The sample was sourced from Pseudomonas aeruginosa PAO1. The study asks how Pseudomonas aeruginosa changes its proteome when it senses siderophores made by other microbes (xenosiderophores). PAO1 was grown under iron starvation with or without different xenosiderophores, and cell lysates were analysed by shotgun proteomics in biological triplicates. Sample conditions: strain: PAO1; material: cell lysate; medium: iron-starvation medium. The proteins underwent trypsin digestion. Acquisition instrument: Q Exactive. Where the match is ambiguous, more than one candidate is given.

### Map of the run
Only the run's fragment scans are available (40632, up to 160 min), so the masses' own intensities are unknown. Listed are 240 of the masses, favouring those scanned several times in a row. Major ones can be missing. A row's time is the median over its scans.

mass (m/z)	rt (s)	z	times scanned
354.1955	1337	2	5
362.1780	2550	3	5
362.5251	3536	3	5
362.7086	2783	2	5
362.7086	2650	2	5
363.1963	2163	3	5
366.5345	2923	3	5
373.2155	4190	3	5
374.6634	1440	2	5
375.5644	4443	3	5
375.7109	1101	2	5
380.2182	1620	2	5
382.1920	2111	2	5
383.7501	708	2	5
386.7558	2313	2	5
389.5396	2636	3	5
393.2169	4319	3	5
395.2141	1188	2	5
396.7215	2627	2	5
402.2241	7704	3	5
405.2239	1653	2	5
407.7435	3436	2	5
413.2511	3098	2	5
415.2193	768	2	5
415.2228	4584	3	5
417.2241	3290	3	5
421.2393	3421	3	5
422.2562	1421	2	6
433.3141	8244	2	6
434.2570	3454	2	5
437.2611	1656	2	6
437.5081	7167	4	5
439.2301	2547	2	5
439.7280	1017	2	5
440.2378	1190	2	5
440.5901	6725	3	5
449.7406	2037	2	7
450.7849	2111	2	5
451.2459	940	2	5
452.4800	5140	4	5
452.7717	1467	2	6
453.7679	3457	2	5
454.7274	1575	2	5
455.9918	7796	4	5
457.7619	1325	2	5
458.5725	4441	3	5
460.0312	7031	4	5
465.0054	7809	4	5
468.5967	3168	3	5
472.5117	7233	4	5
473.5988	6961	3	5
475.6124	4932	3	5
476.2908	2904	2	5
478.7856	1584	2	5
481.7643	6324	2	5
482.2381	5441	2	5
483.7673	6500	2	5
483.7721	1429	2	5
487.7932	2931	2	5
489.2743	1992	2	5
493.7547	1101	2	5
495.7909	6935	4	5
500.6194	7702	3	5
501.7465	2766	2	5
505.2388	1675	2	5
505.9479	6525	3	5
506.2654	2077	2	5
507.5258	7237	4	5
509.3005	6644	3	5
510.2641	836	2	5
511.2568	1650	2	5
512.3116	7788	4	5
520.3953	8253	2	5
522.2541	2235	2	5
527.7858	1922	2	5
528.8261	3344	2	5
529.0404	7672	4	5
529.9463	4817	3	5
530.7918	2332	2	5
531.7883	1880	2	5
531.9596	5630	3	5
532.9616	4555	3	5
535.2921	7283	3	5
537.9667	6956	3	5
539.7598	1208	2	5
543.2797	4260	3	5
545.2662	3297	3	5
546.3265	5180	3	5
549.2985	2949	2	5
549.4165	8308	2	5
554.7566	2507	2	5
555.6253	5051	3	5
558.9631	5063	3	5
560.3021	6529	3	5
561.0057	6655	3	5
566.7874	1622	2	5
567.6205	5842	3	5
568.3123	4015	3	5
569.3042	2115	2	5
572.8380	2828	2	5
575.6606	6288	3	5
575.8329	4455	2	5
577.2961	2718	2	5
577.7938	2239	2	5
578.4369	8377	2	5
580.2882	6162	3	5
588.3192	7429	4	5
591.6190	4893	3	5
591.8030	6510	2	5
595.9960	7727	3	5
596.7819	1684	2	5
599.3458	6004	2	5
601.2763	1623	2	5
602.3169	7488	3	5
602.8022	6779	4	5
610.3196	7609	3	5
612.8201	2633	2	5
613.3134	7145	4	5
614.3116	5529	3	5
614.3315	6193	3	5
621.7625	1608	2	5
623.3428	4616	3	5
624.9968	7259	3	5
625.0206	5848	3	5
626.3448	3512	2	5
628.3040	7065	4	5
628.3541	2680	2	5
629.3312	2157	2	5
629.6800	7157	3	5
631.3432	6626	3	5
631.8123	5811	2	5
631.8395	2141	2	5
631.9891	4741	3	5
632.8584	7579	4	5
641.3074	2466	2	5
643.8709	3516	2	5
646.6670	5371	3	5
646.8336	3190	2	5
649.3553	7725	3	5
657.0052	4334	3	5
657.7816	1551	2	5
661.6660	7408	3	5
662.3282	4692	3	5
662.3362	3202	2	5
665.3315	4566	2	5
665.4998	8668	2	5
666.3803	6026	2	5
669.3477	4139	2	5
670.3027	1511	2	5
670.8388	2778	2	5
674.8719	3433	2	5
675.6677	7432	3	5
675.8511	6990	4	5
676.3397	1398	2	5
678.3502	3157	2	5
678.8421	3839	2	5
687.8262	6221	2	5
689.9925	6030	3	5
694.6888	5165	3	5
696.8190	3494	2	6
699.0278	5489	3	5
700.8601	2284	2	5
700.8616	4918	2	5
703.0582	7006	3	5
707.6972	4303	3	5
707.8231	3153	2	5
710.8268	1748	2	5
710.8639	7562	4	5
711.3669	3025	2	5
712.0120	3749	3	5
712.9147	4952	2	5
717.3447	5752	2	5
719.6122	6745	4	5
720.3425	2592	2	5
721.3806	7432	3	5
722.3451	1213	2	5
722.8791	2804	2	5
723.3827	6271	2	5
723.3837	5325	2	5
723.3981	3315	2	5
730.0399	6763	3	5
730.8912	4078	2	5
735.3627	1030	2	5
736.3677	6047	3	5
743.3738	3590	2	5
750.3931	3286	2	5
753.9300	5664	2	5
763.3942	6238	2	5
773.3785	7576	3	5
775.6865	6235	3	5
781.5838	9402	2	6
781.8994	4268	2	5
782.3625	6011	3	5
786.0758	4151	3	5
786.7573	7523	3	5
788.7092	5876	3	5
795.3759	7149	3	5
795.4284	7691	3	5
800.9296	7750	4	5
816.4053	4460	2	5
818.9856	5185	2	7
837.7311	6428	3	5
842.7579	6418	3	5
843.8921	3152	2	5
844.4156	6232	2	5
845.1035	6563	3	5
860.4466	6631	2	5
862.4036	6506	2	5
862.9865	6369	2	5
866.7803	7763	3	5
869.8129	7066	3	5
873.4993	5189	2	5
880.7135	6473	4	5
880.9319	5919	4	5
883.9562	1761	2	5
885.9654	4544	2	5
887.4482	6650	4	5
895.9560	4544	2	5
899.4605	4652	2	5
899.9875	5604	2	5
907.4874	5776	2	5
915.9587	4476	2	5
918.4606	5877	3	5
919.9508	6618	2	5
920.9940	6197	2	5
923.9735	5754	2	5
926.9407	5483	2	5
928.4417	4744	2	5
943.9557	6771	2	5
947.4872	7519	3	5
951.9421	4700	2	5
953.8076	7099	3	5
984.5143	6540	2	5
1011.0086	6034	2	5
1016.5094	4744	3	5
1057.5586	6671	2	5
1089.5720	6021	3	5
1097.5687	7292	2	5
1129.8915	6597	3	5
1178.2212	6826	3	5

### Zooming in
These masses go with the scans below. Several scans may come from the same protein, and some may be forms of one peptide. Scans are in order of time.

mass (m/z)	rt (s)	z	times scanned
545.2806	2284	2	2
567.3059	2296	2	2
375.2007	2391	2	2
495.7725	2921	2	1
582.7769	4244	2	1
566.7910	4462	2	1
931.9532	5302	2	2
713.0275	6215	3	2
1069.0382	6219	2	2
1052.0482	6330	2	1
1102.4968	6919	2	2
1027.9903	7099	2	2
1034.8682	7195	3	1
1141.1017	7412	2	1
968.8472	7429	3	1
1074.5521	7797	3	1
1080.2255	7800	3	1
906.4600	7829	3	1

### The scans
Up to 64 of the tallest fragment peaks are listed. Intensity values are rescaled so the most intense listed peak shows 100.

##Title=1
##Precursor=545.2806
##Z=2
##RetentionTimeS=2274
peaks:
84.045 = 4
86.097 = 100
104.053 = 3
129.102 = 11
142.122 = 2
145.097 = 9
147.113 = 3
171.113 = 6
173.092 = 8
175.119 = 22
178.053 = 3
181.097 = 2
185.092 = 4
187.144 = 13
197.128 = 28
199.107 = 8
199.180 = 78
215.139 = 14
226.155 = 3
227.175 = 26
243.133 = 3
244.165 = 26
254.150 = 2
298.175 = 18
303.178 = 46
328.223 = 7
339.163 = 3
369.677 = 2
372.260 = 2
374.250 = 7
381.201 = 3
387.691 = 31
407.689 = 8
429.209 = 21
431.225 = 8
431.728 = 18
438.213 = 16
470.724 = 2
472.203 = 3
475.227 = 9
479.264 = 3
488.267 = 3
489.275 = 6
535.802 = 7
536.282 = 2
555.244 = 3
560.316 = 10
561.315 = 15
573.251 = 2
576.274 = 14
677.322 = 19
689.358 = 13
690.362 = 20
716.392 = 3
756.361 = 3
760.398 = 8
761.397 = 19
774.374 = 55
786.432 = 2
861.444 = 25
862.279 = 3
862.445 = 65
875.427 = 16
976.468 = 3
Rank 1: LTTPTTGDQR
Assignment confidence: 99%
Annotated peaks:
| m/z | ion |
|---|---|
| 84.045 | immonium Q-NH3 |
| 86.097 | immonium L/I |
| 171.113 | TP-CO internal |
| 175.119 | y1 |
| 181.097 | TP-H2O internal |
| 187.144 | a2 |
| 197.128 | b2-H2O |
| 199.107 | TP internal |
| 215.139 | b2 |
| 298.175 | b3-H2O |
| 303.178 | y2 |
| 339.163 | y6++ |
| 387.691 | y7++ |
| 429.209 | y8-H2O++ |
| 438.213 | y8++ |
| 472.203 | PTTGD internal |
| 475.227 | y4 |
| 576.274 | y5 |
| 677.322 | y6 |
| 756.361 | y7-H2O |
| 774.374 | y7 |
| 875.427 | y8 |
| 976.468 | y9 |

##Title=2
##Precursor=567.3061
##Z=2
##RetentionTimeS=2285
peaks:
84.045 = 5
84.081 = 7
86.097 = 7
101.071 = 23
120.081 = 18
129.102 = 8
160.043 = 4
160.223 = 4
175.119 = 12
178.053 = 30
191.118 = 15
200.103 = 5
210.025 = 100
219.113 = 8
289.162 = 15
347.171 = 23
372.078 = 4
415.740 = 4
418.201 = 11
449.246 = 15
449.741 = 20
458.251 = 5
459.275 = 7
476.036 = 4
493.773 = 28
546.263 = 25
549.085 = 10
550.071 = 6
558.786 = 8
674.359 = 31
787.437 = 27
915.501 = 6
Rank 1: FAQLKQENR
Assignment confidence: 99%
Annotated peaks:
| m/z | ion |
|---|---|
| 84.045 | immonium E-H2O |
| 84.081 | immonium K-NH3 |
| 86.097 | immonium L/I |
| 101.071 | immonium Q |
| 120.081 | immonium F |
| 175.119 | y1 |
| 191.118 | a2 |
| 200.103 | AQ internal |
| 219.113 | b2 |
| 289.162 | y2 |
| 347.171 | b3 |
| 418.201 | y3 |
| 449.246 | y7-H2O++ |
| 449.741 | y7-NH3++ |
| 458.251 | y7++ |
| 493.773 | y8++ |
| 546.263 | y4 |
| 674.359 | y5 |
| 787.437 | y6 |
| 915.501 | y7 |

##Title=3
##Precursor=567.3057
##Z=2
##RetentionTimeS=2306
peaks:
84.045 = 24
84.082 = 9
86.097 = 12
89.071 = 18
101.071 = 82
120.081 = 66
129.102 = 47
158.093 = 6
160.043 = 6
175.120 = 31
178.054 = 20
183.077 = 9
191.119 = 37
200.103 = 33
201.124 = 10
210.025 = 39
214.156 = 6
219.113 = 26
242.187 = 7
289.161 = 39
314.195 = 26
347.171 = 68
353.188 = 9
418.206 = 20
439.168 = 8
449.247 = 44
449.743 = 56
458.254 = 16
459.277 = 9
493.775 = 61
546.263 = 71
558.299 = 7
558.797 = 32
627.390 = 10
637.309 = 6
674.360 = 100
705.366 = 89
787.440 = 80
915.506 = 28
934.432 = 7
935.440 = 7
Same precursor as scan 2 and at about the same time. Recurring here: that scan's y2, y3, y4, y5, y6, y7, y7++ and y8++.
Rank 1: FAQLKQENR
Assignment confidence: 99%
Annotated peaks:
| m/z | ion |
|---|---|
| 84.045 | immonium E-H2O |
| 84.082 | immonium K-NH3 |
| 86.097 | immonium L/I |
| 101.071 | immonium Q |
| 120.081 | immonium F |
| 158.093 | y1-NH3 |
| 175.120 | y1 |
| 191.119 | a2 |
| 200.103 | AQ internal |
| 219.113 | b2 |
| 242.187 | LK internal |
| 289.161 | y2 |
| 347.171 | b3 |
| 418.206 | y3 |
| 449.247 | y7-H2O++ |
| 449.743 | y7-NH3++ |
| 458.254 | y7++ |
| 493.775 | y8++ |
| 546.263 | y4 |
| 558.299 | parent-H2O++ |
| 558.797 | parent-NH3++ |
| 674.360 | y5 |
| 787.440 | y6 |
| 915.506 | y7 |

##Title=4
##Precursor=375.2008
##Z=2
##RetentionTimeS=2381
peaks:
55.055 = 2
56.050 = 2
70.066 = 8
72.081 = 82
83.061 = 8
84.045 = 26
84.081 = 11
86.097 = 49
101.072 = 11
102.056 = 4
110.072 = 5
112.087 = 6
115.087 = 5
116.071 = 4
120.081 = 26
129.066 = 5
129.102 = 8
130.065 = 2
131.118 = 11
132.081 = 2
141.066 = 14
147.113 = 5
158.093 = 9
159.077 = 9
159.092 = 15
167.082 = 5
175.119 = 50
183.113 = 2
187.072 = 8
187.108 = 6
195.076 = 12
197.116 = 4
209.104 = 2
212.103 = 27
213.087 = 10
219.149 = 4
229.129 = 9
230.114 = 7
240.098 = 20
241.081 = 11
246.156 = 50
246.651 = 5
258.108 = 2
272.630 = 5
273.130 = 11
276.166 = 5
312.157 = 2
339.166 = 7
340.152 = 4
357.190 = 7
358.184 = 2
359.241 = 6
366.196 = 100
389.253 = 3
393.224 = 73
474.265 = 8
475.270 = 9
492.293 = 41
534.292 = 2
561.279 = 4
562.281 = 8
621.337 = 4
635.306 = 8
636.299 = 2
Rank 1: unknown

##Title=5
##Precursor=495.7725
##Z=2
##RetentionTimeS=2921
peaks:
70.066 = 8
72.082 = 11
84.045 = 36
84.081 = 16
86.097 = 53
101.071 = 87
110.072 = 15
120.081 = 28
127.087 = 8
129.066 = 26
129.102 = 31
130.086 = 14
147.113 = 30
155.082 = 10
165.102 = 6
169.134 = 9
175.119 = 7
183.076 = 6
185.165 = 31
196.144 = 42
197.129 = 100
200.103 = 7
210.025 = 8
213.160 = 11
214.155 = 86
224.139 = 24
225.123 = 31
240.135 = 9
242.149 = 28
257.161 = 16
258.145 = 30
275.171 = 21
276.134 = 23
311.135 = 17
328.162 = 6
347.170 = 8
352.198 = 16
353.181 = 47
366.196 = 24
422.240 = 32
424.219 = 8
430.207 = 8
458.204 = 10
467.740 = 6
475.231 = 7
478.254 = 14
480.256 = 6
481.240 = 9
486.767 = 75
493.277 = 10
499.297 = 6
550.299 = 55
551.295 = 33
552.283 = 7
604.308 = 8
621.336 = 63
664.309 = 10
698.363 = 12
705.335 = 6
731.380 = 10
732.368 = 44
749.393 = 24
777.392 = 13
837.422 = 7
Rank 1: QIQAGAFQK
Assignment confidence: 99%
Annotated peaks:
| m/z | ion |
|---|---|
| 84.045 | immonium Q-NH3 |
| 84.081 | immonium K-NH3 |
| 86.097 | immonium L/I |
| 101.071 | a1 |
| 120.081 | immonium F |
| 129.066 | AG internal |
| 129.102 | y1-H2O |
| 130.086 | y1-NH3 |
| 147.113 | y1 |
| 200.103 | QA internal |
| 214.155 | a2 |
| 224.139 | b2-H2O |
| 225.123 | b2-NH3 |
| 242.149 | b2 |
| 257.161 | y2-H2O |
| 258.145 | y2-NH3 |
| 275.171 | y2 |
| 276.134 | FQ internal |
| 328.162 | QAGA internal |
| 347.170 | AFQ internal |
| 352.198 | b3-H2O |
| 353.181 | b3-NH3 |
| 422.240 | y3 |
| 424.219 | b4-NH3 |
| 480.256 | b5-H2O |
| 481.240 | b5-NH3 |
| 486.767 | parent-H2O++ |
| 493.277 | y4 |
| 550.299 | y5 |
| 551.295 | b6-H2O |
| 552.283 | b6-NH3 |
| 604.308 | y6-NH3 |
| 621.336 | y6 |
| 698.363 | b7-H2O |
| 732.368 | y7-NH3 |
| 749.393 | y7 |

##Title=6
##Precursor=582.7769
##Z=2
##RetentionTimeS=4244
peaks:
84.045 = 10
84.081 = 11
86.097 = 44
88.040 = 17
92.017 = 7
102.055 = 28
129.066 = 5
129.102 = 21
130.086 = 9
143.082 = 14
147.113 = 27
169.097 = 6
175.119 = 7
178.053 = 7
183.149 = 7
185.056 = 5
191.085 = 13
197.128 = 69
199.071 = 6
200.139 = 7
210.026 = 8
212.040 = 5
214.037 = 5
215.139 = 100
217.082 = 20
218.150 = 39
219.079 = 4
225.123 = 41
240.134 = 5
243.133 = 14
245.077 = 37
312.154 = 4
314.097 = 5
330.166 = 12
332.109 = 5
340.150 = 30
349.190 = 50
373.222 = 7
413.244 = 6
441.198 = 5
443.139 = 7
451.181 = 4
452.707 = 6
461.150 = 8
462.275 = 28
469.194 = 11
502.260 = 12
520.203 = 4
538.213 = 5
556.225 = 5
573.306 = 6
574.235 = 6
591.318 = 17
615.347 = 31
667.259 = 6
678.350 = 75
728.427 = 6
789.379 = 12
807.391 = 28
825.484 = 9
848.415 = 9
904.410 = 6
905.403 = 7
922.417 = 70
Rank 1: ELDESEIMAK
Assignment confidence: 99%
Annotated peaks:
| m/z | ion |
|---|---|
| 84.045 | immonium E-H2O |
| 84.081 | immonium K-NH3 |
| 86.097 | immonium L/I |
| 88.040 | immonium D |
| 102.055 | a1 |
| 129.102 | y1-H2O |
| 130.086 | y1-NH3 |
| 147.113 | y1 |
| 199.071 | ES-H2O internal |
| 200.139 | y2-H2O |
| 215.139 | a2 |
| 217.082 | ES internal |
| 218.150 | y2 |
| 225.123 | b2-H2O |
| 243.133 | b2 |
| 245.077 | DE internal |
| 314.097 | DES-H2O internal |
| 330.166 | a3 |
| 332.109 | DES internal |
| 340.150 | b3-H2O |
| 349.190 | y3 |
| 452.707 | y8-H2O++ |
| 461.150 | DESE internal |
| 462.275 | y4 |
| 469.194 | b4-H2O |
| 556.225 | b5-H2O |
| 573.306 | y5-H2O |
| 574.235 | b5 |
| 591.318 | y5 |
| 678.350 | y6 |
| 789.379 | y7-H2O |
| 807.391 | y7 |
| 904.410 | y8-H2O |
| 922.417 | y8 |
Probably mixed in: SMTGTKTDTPILETPR (3+), giving y1 175.119, b2 219.079, y3 373.222, y4 502.260, y5 615.347, y6 728.427, y7 825.484

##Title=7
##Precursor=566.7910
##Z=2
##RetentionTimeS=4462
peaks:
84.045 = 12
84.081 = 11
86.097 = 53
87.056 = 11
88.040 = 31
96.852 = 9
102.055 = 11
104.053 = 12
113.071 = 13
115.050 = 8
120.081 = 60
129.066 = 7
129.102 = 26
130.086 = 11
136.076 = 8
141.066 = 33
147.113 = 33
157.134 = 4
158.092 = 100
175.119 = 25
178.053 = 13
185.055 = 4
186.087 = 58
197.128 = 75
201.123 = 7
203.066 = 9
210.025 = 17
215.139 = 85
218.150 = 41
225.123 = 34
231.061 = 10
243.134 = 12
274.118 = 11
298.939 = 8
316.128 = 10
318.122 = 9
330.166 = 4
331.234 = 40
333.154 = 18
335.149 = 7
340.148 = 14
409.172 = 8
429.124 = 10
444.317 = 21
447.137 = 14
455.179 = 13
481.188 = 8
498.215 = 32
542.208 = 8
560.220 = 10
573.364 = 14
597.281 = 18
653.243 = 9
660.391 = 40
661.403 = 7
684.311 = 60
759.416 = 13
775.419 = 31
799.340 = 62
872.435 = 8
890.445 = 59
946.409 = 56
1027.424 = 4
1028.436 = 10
Rank 1: ELDDSEILAK
Assignment confidence: 99%
Annotated peaks:
| m/z | ion |
|---|---|
| 84.045 | immonium E-H2O |
| 84.081 | immonium K-NH3 |
| 86.097 | immonium L/I |
| 88.040 | immonium D |
| 102.055 | a1 |
| 129.102 | y1-H2O |
| 130.086 | y1-NH3 |
| 147.113 | y1 |
| 201.123 | y2-NH3 |
| 215.139 | a2 |
| 218.150 | y2 |
| 225.123 | b2-H2O |
| 243.134 | b2 |
| 330.166 | a3 |
| 331.234 | y3 |
| 340.148 | b3-H2O |
| 444.317 | y4 |
| 447.137 | DDSE internal |
| 455.179 | b4-H2O |
| 542.208 | b5-H2O |
| 560.220 | b5 |
| 573.364 | y5 |
| 660.391 | y6 |
| 775.419 | y7 |
| 872.435 | y8-H2O |
| 890.445 | y8 |
Probably mixed in: NAFDSVYC[+57.0215]R (2+), giving y1 175.119, b2 186.087, b3 333.154, y2 335.149, y3 498.215, y4 597.281, y5 684.311, y6 799.340, y7 946.409

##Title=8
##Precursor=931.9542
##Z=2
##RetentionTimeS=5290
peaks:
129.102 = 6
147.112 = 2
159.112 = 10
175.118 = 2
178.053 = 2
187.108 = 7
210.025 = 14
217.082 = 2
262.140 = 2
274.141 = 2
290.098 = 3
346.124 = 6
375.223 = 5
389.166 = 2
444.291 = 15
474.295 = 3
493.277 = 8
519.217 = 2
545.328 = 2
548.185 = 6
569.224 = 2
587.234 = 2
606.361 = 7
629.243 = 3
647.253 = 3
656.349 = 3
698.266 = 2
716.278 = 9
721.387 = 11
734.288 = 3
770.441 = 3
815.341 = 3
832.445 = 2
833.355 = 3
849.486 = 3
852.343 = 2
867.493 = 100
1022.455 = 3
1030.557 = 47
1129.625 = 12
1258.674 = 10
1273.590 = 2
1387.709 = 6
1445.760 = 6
Rank 1: SVSDSEEVYPPQAVLDK
Assignment confidence: 99%
Annotated peaks:
| m/z | ion |
|---|---|
| 129.102 | y1-H2O |
| 147.112 | y1 |
| 159.112 | a2 |
| 187.108 | b2 |
| 217.082 | SE internal |
| 262.140 | y2 |
| 274.141 | b3 |
| 290.098 | SDS internal |
| 346.124 | SEE internal |
| 375.223 | y3 |
| 389.166 | b4 |
| 474.295 | y4 |
| 493.277 | PPQAV internal |
| 545.328 | y5 |
| 587.234 | b6-H2O |
| 606.361 | PPQAVL internal |
| 716.278 | b7-H2O |
| 734.288 | b7 |
| 770.441 | y7 |
| 815.341 | b8-H2O |
| 833.355 | b8 |
| 849.486 | y8-H2O |
| 867.493 | y8 |
| 1030.557 | y9 |
| 1129.625 | y10 |
| 1258.674 | y11 |
| 1387.709 | y12 |

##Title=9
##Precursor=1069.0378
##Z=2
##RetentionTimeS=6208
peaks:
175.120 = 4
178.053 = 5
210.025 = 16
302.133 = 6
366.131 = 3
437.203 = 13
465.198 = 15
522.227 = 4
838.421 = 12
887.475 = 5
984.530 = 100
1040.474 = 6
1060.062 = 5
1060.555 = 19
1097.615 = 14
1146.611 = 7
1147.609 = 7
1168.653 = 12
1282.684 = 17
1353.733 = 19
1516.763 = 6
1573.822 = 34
Rank 1: VSDYVGYANAIPGARPLMDK
Assignment confidence: 90%
Annotated peaks:
| m/z | ion |
|---|---|
| 302.133 | b3 |
| 366.131 | SDY internal |
| 437.203 | a4 |
| 465.198 | b4 |
| 887.475 | y8 |
| 984.530 | y9 |
| 1040.474 | b10 |
| 1097.615 | y10 |
| 1168.653 | y11 |
| 1282.684 | y12 |
| 1353.733 | y13 |
| 1516.763 | b15-H2O |
| 1573.822 | y15 |

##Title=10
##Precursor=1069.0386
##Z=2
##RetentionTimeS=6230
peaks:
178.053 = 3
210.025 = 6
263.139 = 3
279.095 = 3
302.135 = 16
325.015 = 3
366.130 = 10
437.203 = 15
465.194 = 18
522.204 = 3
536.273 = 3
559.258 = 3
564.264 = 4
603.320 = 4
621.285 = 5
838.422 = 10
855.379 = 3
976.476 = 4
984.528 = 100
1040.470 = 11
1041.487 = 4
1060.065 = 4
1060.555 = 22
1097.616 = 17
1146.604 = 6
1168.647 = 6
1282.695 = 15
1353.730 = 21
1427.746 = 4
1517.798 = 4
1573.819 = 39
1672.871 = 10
The same precursor as scan 9 and at about the same time. Shared peaks include scan 9's b4, b10, y9, y10, y11, y12, y13 and y15.
Rank 1: VSDYVGYANAIPGARPLMDK
Assignment confidence: 99%
Annotated peaks:
| m/z | ion |
|---|---|
| 263.139 | YV internal |
| 279.095 | DY internal |
| 302.135 | b3 |
| 366.130 | SDY internal |
| 437.203 | a4 |
| 465.194 | b4 |
| 536.273 | a5 |
| 564.264 | b5 |
| 603.320 | y5 |
| 621.285 | b6 |
| 855.379 | b8 |
| 984.528 | y9 |
| 1040.470 | b10 |
| 1097.616 | y10 |
| 1168.647 | y11 |
| 1282.695 | y12 |
| 1353.730 | y13 |
| 1573.819 | y15 |
| 1672.871 | y16 |

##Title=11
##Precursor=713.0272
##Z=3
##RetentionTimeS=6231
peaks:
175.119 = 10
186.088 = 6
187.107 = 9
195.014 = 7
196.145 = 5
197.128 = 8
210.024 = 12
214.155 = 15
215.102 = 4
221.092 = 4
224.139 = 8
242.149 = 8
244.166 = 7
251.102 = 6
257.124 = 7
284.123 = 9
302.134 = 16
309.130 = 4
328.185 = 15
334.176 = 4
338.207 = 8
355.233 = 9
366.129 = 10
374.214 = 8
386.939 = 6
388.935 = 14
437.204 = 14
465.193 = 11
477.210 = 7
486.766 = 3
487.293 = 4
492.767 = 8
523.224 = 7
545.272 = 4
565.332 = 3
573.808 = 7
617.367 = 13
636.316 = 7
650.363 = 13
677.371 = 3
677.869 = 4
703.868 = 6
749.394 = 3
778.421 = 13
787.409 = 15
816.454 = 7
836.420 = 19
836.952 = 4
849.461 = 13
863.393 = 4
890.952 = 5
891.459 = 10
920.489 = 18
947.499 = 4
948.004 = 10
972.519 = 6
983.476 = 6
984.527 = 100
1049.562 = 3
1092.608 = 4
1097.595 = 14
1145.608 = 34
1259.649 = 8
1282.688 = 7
Same neutral mass as scan 9, at another charge and at about the same time. Shared peaks include scan 9's b3, b4, y9 and y12.
Rank 1: VSDYVGYANAIPGARPLMDK
Assignment confidence: 90%
Annotated peaks:
| m/z | ion |
|---|---|
| 187.107 | b2 |
| 257.124 | ANA internal |
| 284.123 | b3-H2O |
| 302.134 | b3 |
| 366.129 | SDY internal |
| 437.204 | a4 |
| 465.193 | b4 |
| 492.767 | y9++ |
| 677.371 | y13++ |
| 677.869 | y13++ 13C |
| 787.409 | y15++ |
| 836.952 | y16++ |
| 984.527 | y9 |
| 1282.688 | y12 |
Probably mixed in: QLLLDVGHNPQAAQYLAQR (3+), giving y1 175.119, b2 242.149, b3 355.233, y3 374.214, y4 487.293, y5 650.363, y6 778.421, y8 920.489, y10 1145.608, y11 1259.649

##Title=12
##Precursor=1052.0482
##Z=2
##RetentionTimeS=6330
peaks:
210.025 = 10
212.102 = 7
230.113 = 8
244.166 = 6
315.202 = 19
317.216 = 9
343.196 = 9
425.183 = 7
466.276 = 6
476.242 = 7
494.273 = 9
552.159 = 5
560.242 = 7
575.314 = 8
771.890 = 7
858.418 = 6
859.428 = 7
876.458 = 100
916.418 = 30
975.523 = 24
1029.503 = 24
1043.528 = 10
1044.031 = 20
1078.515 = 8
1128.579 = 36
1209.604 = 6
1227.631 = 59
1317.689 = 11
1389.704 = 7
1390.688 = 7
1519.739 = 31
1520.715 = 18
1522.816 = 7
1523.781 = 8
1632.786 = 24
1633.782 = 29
Rank 1: LVSGHSGYDIVVPSNNFLGK
Assignment confidence: 90%
Annotated peaks:
| m/z | ion |
|---|---|
| 317.216 | y3 |
| 466.276 | a5 |
| 494.273 | b5 |
| 560.242 | PSNNF internal |
| 859.428 | y8-NH3 |
| 876.458 | y8 |
| 916.418 | b9 |
| 975.523 | y9 |
| 1029.503 | b10 |
| 1043.528 | parent-NH3++ |
| 1044.031 | parent-NH3++ 13C |
| 1128.579 | b11 |
| 1209.604 | b12-H2O |
| 1227.631 | b12 |
| 1522.816 | y14 |
Probably mixed in: ASALKPADDSPFVNEVFAPK (2+), giving b3 230.113, y2 244.166, y3 315.202, b4 343.196, y15 1632.786

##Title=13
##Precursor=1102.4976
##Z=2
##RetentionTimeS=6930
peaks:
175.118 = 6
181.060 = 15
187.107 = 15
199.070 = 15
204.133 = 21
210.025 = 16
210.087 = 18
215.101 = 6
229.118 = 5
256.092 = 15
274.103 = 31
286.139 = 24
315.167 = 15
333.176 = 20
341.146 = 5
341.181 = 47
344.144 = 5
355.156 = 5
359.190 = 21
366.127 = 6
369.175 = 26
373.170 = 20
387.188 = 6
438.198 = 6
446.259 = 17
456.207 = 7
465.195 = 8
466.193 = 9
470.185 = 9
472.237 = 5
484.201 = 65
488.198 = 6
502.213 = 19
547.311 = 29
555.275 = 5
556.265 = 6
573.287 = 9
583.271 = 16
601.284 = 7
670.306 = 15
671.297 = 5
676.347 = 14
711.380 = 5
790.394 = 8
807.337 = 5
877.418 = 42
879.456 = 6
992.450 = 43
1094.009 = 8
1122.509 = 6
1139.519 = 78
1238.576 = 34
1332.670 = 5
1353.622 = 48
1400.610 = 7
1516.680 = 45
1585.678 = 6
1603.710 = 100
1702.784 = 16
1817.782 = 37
Rank 1: ESGIDVSYDVFDSNETLEGK
Assignment confidence: 99%
Annotated peaks:
| m/z | ion |
|---|---|
| 187.107 | y2-NH3 |
| 199.070 | b2-H2O |
| 204.133 | y2 |
| 215.101 | DV internal |
| 229.118 | ID internal |
| 256.092 | b3-H2O |
| 274.103 | b3 |
| 286.139 | GID internal |
| 315.167 | y3-H2O |
| 333.176 | y3 |
| 359.190 | a4 |
| 366.127 | SYD internal |
| 369.175 | b4-H2O |
| 373.170 | SGID internal |
| 387.188 | b4 |
| 446.259 | y4 |
| 465.195 | DVSY internal |
| 484.201 | b5-H2O |
| 502.213 | b5 |
| 547.311 | y5 |
| 573.287 | a6 |
| 583.271 | b6-H2O |
| 601.284 | b6 |
| 670.306 | b7-H2O |
| 676.347 | y6 |
| 790.394 | y7 |
| 877.418 | y8 |
| 992.450 | y9 |
| 1122.509 | y10-NH3 |
| 1139.519 | y10 |
| 1238.576 | y11 |
| 1353.622 | y12 |
| 1516.680 | y13 |
| 1585.678 | y14-H2O |
| 1603.710 | y14 |
| 1702.784 | y15 |
| 1817.782 | y16 |

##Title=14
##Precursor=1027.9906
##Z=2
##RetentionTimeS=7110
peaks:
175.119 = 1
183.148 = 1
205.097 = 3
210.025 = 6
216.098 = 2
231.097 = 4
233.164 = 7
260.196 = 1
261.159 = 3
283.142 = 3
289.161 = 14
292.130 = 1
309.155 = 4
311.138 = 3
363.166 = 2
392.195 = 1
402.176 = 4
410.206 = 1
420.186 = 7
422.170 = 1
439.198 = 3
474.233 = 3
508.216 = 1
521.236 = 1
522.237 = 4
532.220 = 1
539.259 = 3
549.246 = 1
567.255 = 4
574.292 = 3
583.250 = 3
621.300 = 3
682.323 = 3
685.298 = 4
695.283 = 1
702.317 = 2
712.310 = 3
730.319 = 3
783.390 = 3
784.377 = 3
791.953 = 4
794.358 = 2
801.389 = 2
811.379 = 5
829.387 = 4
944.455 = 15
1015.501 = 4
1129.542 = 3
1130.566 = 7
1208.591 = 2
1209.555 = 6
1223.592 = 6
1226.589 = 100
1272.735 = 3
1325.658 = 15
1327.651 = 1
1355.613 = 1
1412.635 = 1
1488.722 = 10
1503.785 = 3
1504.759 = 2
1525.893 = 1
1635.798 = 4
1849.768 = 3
Rank 1: FGSQFYVPNAPSWGLDNR
Assignment confidence: 99%
Annotated peaks:
| m/z | ion |
|---|---|
| 175.119 | y1 |
| 205.097 | b2 |
| 216.098 | SQ internal |
| 283.142 | PNA internal |
| 289.161 | y2 |
| 292.130 | b3 |
| 311.138 | FY internal |
| 363.166 | SQF internal |
| 392.195 | a4 |
| 402.176 | b4-H2O |
| 410.206 | FYV internal |
| 420.186 | b4 |
| 439.198 | QFY internal |
| 474.233 | YVPN internal |
| 539.259 | a5 |
| 549.246 | b5-H2O |
| 567.255 | b5 |
| 574.292 | y5 |
| 712.310 | b6-H2O |
| 730.319 | b6 |
| 801.389 | a7 |
| 811.379 | b7-H2O |
| 829.387 | b7 |
| 944.455 | y8 |
| 1015.501 | y9 |
| 1129.542 | y10 |
| 1209.555 | y11-NH3 |
| 1226.589 | y11 |
| 1325.658 | y12 |
| 1488.722 | y13 |
| 1635.798 | y14 |

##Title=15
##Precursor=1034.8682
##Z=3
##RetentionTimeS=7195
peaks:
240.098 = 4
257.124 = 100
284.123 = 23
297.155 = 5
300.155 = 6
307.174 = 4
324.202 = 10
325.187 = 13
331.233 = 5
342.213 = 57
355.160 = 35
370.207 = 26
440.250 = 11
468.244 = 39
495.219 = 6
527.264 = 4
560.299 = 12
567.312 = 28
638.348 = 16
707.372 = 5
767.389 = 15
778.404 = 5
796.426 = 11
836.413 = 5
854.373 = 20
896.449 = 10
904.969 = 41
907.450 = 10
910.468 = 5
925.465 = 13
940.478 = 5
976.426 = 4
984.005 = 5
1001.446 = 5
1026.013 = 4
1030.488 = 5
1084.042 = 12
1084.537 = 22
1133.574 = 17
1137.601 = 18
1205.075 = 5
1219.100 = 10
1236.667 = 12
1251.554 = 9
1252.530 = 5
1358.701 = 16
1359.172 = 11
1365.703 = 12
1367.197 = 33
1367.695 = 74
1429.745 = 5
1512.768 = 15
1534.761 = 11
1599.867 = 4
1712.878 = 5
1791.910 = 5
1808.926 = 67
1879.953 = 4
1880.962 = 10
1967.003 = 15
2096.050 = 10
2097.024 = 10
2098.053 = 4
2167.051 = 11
Rank 1: AQGIPADAIVAESAPAQFEVNLNHVNDALK
Assignment confidence: 99%
Annotated peaks:
| m/z | ion |
|---|---|
| 240.098 | b3-NH3 |
| 257.124 | b3 |
| 284.123 | PAD internal |
| 297.155 | PAQ internal |
| 300.155 | DAI internal |
| 331.233 | y3 |
| 342.213 | a4 |
| 355.160 | PADA internal |
| 370.207 | b4 |
| 468.244 | PADAI internal |
| 560.299 | y5 |
| 567.312 | PADAIV internal |
| 796.426 | y7 |
| 896.449 | y16-NH3++ |
| 904.969 | y16++ |
| 910.468 | y8 |
| 940.478 | y17++ |
| 984.005 | y18++ |
| 1084.042 | y20++ |
| 1084.537 | y20++ 13C |
| 1133.574 | y21++ |
| 1137.601 | y10 |
| 1236.667 | y11 |
| 1358.701 | y26-NH3++ |
| 1365.703 | y12 |
| 1367.197 | y26++ |
| 1367.695 | y26++ 13C |
| 1512.768 | y13 |
| 1791.910 | y16-NH3 |
| 1808.926 | y16 |
| 1879.953 | y17 |
| 1967.003 | y18 |
| 2096.050 | y19 |
| 2167.051 | y20 |

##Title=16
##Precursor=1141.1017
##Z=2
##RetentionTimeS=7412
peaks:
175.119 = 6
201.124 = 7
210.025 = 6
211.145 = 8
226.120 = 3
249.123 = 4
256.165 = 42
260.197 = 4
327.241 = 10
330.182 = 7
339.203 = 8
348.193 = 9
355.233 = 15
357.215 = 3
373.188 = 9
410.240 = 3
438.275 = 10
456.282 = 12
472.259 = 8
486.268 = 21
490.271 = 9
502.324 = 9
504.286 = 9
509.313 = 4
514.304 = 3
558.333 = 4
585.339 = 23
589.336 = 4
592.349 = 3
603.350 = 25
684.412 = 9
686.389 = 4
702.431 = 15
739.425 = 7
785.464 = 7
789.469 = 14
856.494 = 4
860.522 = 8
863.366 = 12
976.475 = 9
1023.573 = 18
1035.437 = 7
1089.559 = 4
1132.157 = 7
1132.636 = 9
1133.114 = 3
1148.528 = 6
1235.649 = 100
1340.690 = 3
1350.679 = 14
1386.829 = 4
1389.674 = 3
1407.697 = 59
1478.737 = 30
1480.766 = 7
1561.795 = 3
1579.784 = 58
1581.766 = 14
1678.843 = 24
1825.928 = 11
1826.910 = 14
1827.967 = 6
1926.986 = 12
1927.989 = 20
Rank 1: AALVTFVTAGDPDYASSLEILK
Assignment confidence: 99%
Annotated peaks:
| m/z | ion |
|---|---|
| 201.124 | VT internal |
| 249.123 | TF internal |
| 256.165 | b3 |
| 260.197 | y2 |
| 327.241 | a4 |
| 330.182 | VTF-H2O internal |
| 348.193 | VTF internal |
| 355.233 | b4 |
| 438.275 | b5-H2O |
| 456.282 | b5 |
| 502.324 | y4 |
| 585.339 | b6-H2O |
| 603.350 | b6 |
| 684.412 | b7-H2O |
| 702.431 | b7 |
| 785.464 | b8-H2O |
| 789.469 | y7 |
| 856.494 | b9-H2O |
| 860.522 | y8 |
| 1023.573 | y9 |
| 1235.649 | y11 |
| 1350.679 | y12 |
| 1389.674 | y13-H2O |
| 1407.697 | y13 |
| 1478.737 | y14 |
| 1561.795 | y15-H2O |
| 1579.784 | b16 |
| 1678.843 | y16 |
| 1825.928 | y17 |
| 1926.986 | y18 |
| 1927.989 | y18 13C |

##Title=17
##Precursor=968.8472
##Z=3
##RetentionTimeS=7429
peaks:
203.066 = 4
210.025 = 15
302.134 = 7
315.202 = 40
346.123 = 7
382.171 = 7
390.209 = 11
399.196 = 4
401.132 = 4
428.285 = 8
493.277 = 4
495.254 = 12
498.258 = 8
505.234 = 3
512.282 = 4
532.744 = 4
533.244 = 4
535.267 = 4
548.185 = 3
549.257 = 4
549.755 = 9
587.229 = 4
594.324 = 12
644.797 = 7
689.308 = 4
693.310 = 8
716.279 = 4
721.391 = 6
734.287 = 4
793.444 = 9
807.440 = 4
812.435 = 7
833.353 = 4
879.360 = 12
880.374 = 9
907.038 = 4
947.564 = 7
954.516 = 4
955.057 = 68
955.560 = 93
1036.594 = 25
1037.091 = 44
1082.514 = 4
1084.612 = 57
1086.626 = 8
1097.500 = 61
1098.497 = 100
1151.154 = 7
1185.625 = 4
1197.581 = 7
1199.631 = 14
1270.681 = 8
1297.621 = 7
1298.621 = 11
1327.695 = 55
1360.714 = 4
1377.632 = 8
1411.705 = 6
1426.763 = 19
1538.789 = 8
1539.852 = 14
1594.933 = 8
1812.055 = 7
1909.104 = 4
Against scan 8, the neutral mass is about 1041.63 Da heavier. Shared peaks include that scan's b7 and b8. Moved by the same mass: that scan's y7 to 1812.055 (y17 here), y8 to 1909.104 (y18 here).
Rank 1: SVSDSEEVYPPQAVLDKLYVSAVLPAK
Assignment confidence: 90%
Annotated peaks:
| m/z | ion |
|---|---|
| 315.202 | y3 |
| 428.285 | y4 |
| 587.229 | b6-H2O |
| 716.279 | b7-H2O |
| 734.287 | b7 |
| 833.353 | b8 |
| 947.564 | y9 |
| 955.057 | y18++ |
| 955.560 | y18++ 13C |
| 1036.594 | y19++ |
| 1037.091 | y19++ 13C |
| 1812.055 | y17 |
| 1909.104 | y18 |

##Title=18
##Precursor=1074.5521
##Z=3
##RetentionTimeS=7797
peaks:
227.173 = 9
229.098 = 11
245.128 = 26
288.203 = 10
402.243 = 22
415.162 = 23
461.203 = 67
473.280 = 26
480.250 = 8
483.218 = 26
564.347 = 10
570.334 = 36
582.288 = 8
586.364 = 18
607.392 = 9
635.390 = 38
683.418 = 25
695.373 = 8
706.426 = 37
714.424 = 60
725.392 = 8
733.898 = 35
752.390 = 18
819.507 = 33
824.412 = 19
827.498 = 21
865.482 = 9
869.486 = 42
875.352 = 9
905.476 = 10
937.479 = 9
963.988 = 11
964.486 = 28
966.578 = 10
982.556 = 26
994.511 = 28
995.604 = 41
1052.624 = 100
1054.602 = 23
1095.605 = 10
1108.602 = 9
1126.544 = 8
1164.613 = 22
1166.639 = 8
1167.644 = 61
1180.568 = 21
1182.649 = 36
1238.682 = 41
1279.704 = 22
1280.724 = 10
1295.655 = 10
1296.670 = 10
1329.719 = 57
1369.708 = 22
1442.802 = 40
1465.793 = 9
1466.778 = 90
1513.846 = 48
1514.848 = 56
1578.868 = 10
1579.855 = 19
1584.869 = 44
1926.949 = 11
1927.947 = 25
Rank 1: GLPAAGADVIELGMPFTDPMADGPAIQLANIR
Assignment confidence: 99%
Annotated peaks:
| m/z | ion |
|---|---|
| 229.098 | MP internal |
| 245.128 | PF internal |
| 288.203 | y2 |
| 402.243 | y3 |
| 415.162 | DPMA internal |
| 461.203 | PFTD internal |
| 473.280 | y4 |
| 483.218 | PAAGAD internal |
| 586.364 | y5 |
| 714.424 | y6 |
| 725.392 | y14-NH3++ |
| 733.898 | y14++ |
| 752.390 | b9 |
| 827.498 | y7 |
| 865.482 | b10 |
| 963.988 | y18++ |
| 994.511 | b11 |
| 995.604 | y9 |
| 1052.624 | y10 |
| 1164.613 | b13 |
| 1167.644 | y11 |
| 1238.682 | y12 |
| 1295.655 | b14 |
| 1296.670 | b14 13C |
| 1369.708 | y13 |
| 1466.778 | y14 |
| 1926.949 | y18 |
| 1927.947 | y18 13C |

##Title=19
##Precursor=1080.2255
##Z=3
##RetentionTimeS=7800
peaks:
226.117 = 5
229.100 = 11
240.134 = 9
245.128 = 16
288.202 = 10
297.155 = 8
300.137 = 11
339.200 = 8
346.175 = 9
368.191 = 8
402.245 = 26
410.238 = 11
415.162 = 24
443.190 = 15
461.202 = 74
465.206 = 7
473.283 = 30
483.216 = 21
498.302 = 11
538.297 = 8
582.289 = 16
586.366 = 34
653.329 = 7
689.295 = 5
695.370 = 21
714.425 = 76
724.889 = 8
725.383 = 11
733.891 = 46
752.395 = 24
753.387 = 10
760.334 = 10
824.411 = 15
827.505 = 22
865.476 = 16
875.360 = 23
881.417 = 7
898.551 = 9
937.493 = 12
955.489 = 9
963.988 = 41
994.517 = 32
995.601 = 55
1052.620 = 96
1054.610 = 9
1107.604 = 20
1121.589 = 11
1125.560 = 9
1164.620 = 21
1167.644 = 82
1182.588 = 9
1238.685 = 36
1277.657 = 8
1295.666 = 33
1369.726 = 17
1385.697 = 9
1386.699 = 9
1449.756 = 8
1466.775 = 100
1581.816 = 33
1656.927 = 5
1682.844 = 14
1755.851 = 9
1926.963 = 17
Rank 1: GLPAAGADVIELGM[+15.9949]PFTDPMADGPAIQLANIR picked at isotope +1
Assignment confidence: 90%
Annotated peaks:
| m/z | ion |
|---|---|
| 226.117 | GPA internal |
| 229.100 | PM internal |
| 240.134 | PAA internal |
| 245.128 | PF internal |
| 288.202 | y2 |
| 297.155 | PAAG internal |
| 300.137 | PMA internal |
| 339.200 | b4 |
| 346.175 | PFT internal |
| 368.191 | PAAGA internal |
| 402.245 | y3 |
| 410.238 | b5 |
| 415.162 | DPMA internal |
| 461.202 | PFTD internal |
| 473.283 | y4 |
| 483.216 | PAAGAD internal |
| 498.302 | y9++ |
| 538.297 | b7 |
| 586.366 | y5 |
| 653.329 | b8 |
| 689.295 | PFTDPM internal |
| 714.425 | y6 |
| 724.889 | y14-H2O++ |
| 725.383 | y14-NH3++ |
| 733.891 | y14++ |
| 752.395 | b9 |
| 827.505 | y7 |
| 865.476 | b10 |
| 898.551 | y8 |
| 963.988 | y18++ |
| 994.517 | b11 |
| 995.601 | y9 |
| 1052.620 | y10 |
| 1107.604 | b12 |
| 1164.620 | b13 |
| 1167.644 | y11 |
| 1238.685 | y12 |
| 1369.726 | y13 |
| 1449.756 | y14-NH3 |
| 1466.775 | y14 |
| 1581.816 | y15 |
| 1682.844 | y16 |
| 1926.963 | y18 |

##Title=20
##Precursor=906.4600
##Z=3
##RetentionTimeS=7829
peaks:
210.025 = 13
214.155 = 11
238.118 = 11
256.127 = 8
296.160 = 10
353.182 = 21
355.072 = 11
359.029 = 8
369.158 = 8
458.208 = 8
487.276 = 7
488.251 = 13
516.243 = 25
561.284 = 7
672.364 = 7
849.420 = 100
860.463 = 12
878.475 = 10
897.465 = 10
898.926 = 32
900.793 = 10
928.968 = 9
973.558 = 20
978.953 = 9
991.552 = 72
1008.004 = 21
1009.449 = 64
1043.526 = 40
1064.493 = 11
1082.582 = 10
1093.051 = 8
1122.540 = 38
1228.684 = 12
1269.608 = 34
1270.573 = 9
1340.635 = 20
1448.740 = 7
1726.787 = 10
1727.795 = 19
Rank 1: HAIGGVLETLPASMAFLC[+57.0215]PNVNSYR
Assignment confidence: 90%
Annotated peaks:
| m/z | ion |
|---|---|
| 238.118 | PAS-H2O internal |
| 256.127 | PAS internal |
| 458.208 | PASMA internal |
| 487.276 | b10-H2O++ |
| 849.420 | y7 |
| 860.463 | b9-H2O |
| 878.475 | b9 |
| 900.793 | parent-NH3+++ |
| 973.558 | b10-H2O |
| 991.552 | b10 |
| 1009.449 | y8 |
| 1122.540 | y9 |
| 1228.684 | b13-H2O |
| 1269.608 | y10 |
| 1340.635 | y11 |
| 1448.740 | b15 |
| 1726.787 | y15 |
| 1727.795 | y15 13C |

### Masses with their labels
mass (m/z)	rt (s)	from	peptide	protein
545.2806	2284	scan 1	LTTPTTGDQR	trpA
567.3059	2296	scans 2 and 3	FAQLKQENR	trpA
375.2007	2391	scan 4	no label	-
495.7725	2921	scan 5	QIQAGAFQK	spuE
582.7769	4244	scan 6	ELDESEIMAK	spuI
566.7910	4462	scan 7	ELDDSEILAK	a variant or close relative of spuI
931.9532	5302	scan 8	SVSDSEEVYPPQAVLDK	spuE
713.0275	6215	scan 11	VSDYVGYANAIPGARPLMDK	spuE
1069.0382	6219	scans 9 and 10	VSDYVGYANAIPGARPLMDK	spuE
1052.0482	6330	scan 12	LVSGHSGYDIVVPSNNFLGK	spuE
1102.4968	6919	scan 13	ESGIDVSYDVFDSNETLEGK	spuE
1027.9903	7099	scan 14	FGSQFYVPNAPSWGLDNR	spuI
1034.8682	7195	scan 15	AQGIPADAIVAESAPAQFEVNLNHVNDALK	spuI
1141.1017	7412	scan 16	AALVTFVTAGDPDYASSLEILK	trpA
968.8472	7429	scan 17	SVSDSEEVYPPQAVLDKLYVSAVLPAK	spuE
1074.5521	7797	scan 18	GLPAAGADVIELGMPFTDPMADGPAIQLANIR	trpA
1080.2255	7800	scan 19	GLPAAGADVIELGM[+15.9949]PFTDPMADGPAIQLANIR picked at isotope +1	trpA
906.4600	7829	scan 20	HAIGGVLETLPASMAFLC[+57.0215]PNVNSYR	spuI

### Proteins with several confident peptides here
- Scans 1, 2, 3, 16, 18 and 19: 4 peptides of Tryptophan synthase alpha chain (trpA, P07344). These scans cover residues 8-70 and 153-162 of its 268 residues.
- Scans 5, 8, 9, 10, 11, 12, 13 and 17: 6 peptides of Spermidine-binding periplasmic protein SpuE (spuE, Q9I6J0). These scans cover residues 49-97 and 303-349 of its 365 residues.
- Scans 6, 7, 14, 15 and 20: 5 peptides of Probable glutamine synthetase (spuI, Q9I6J5) or of its close relatives.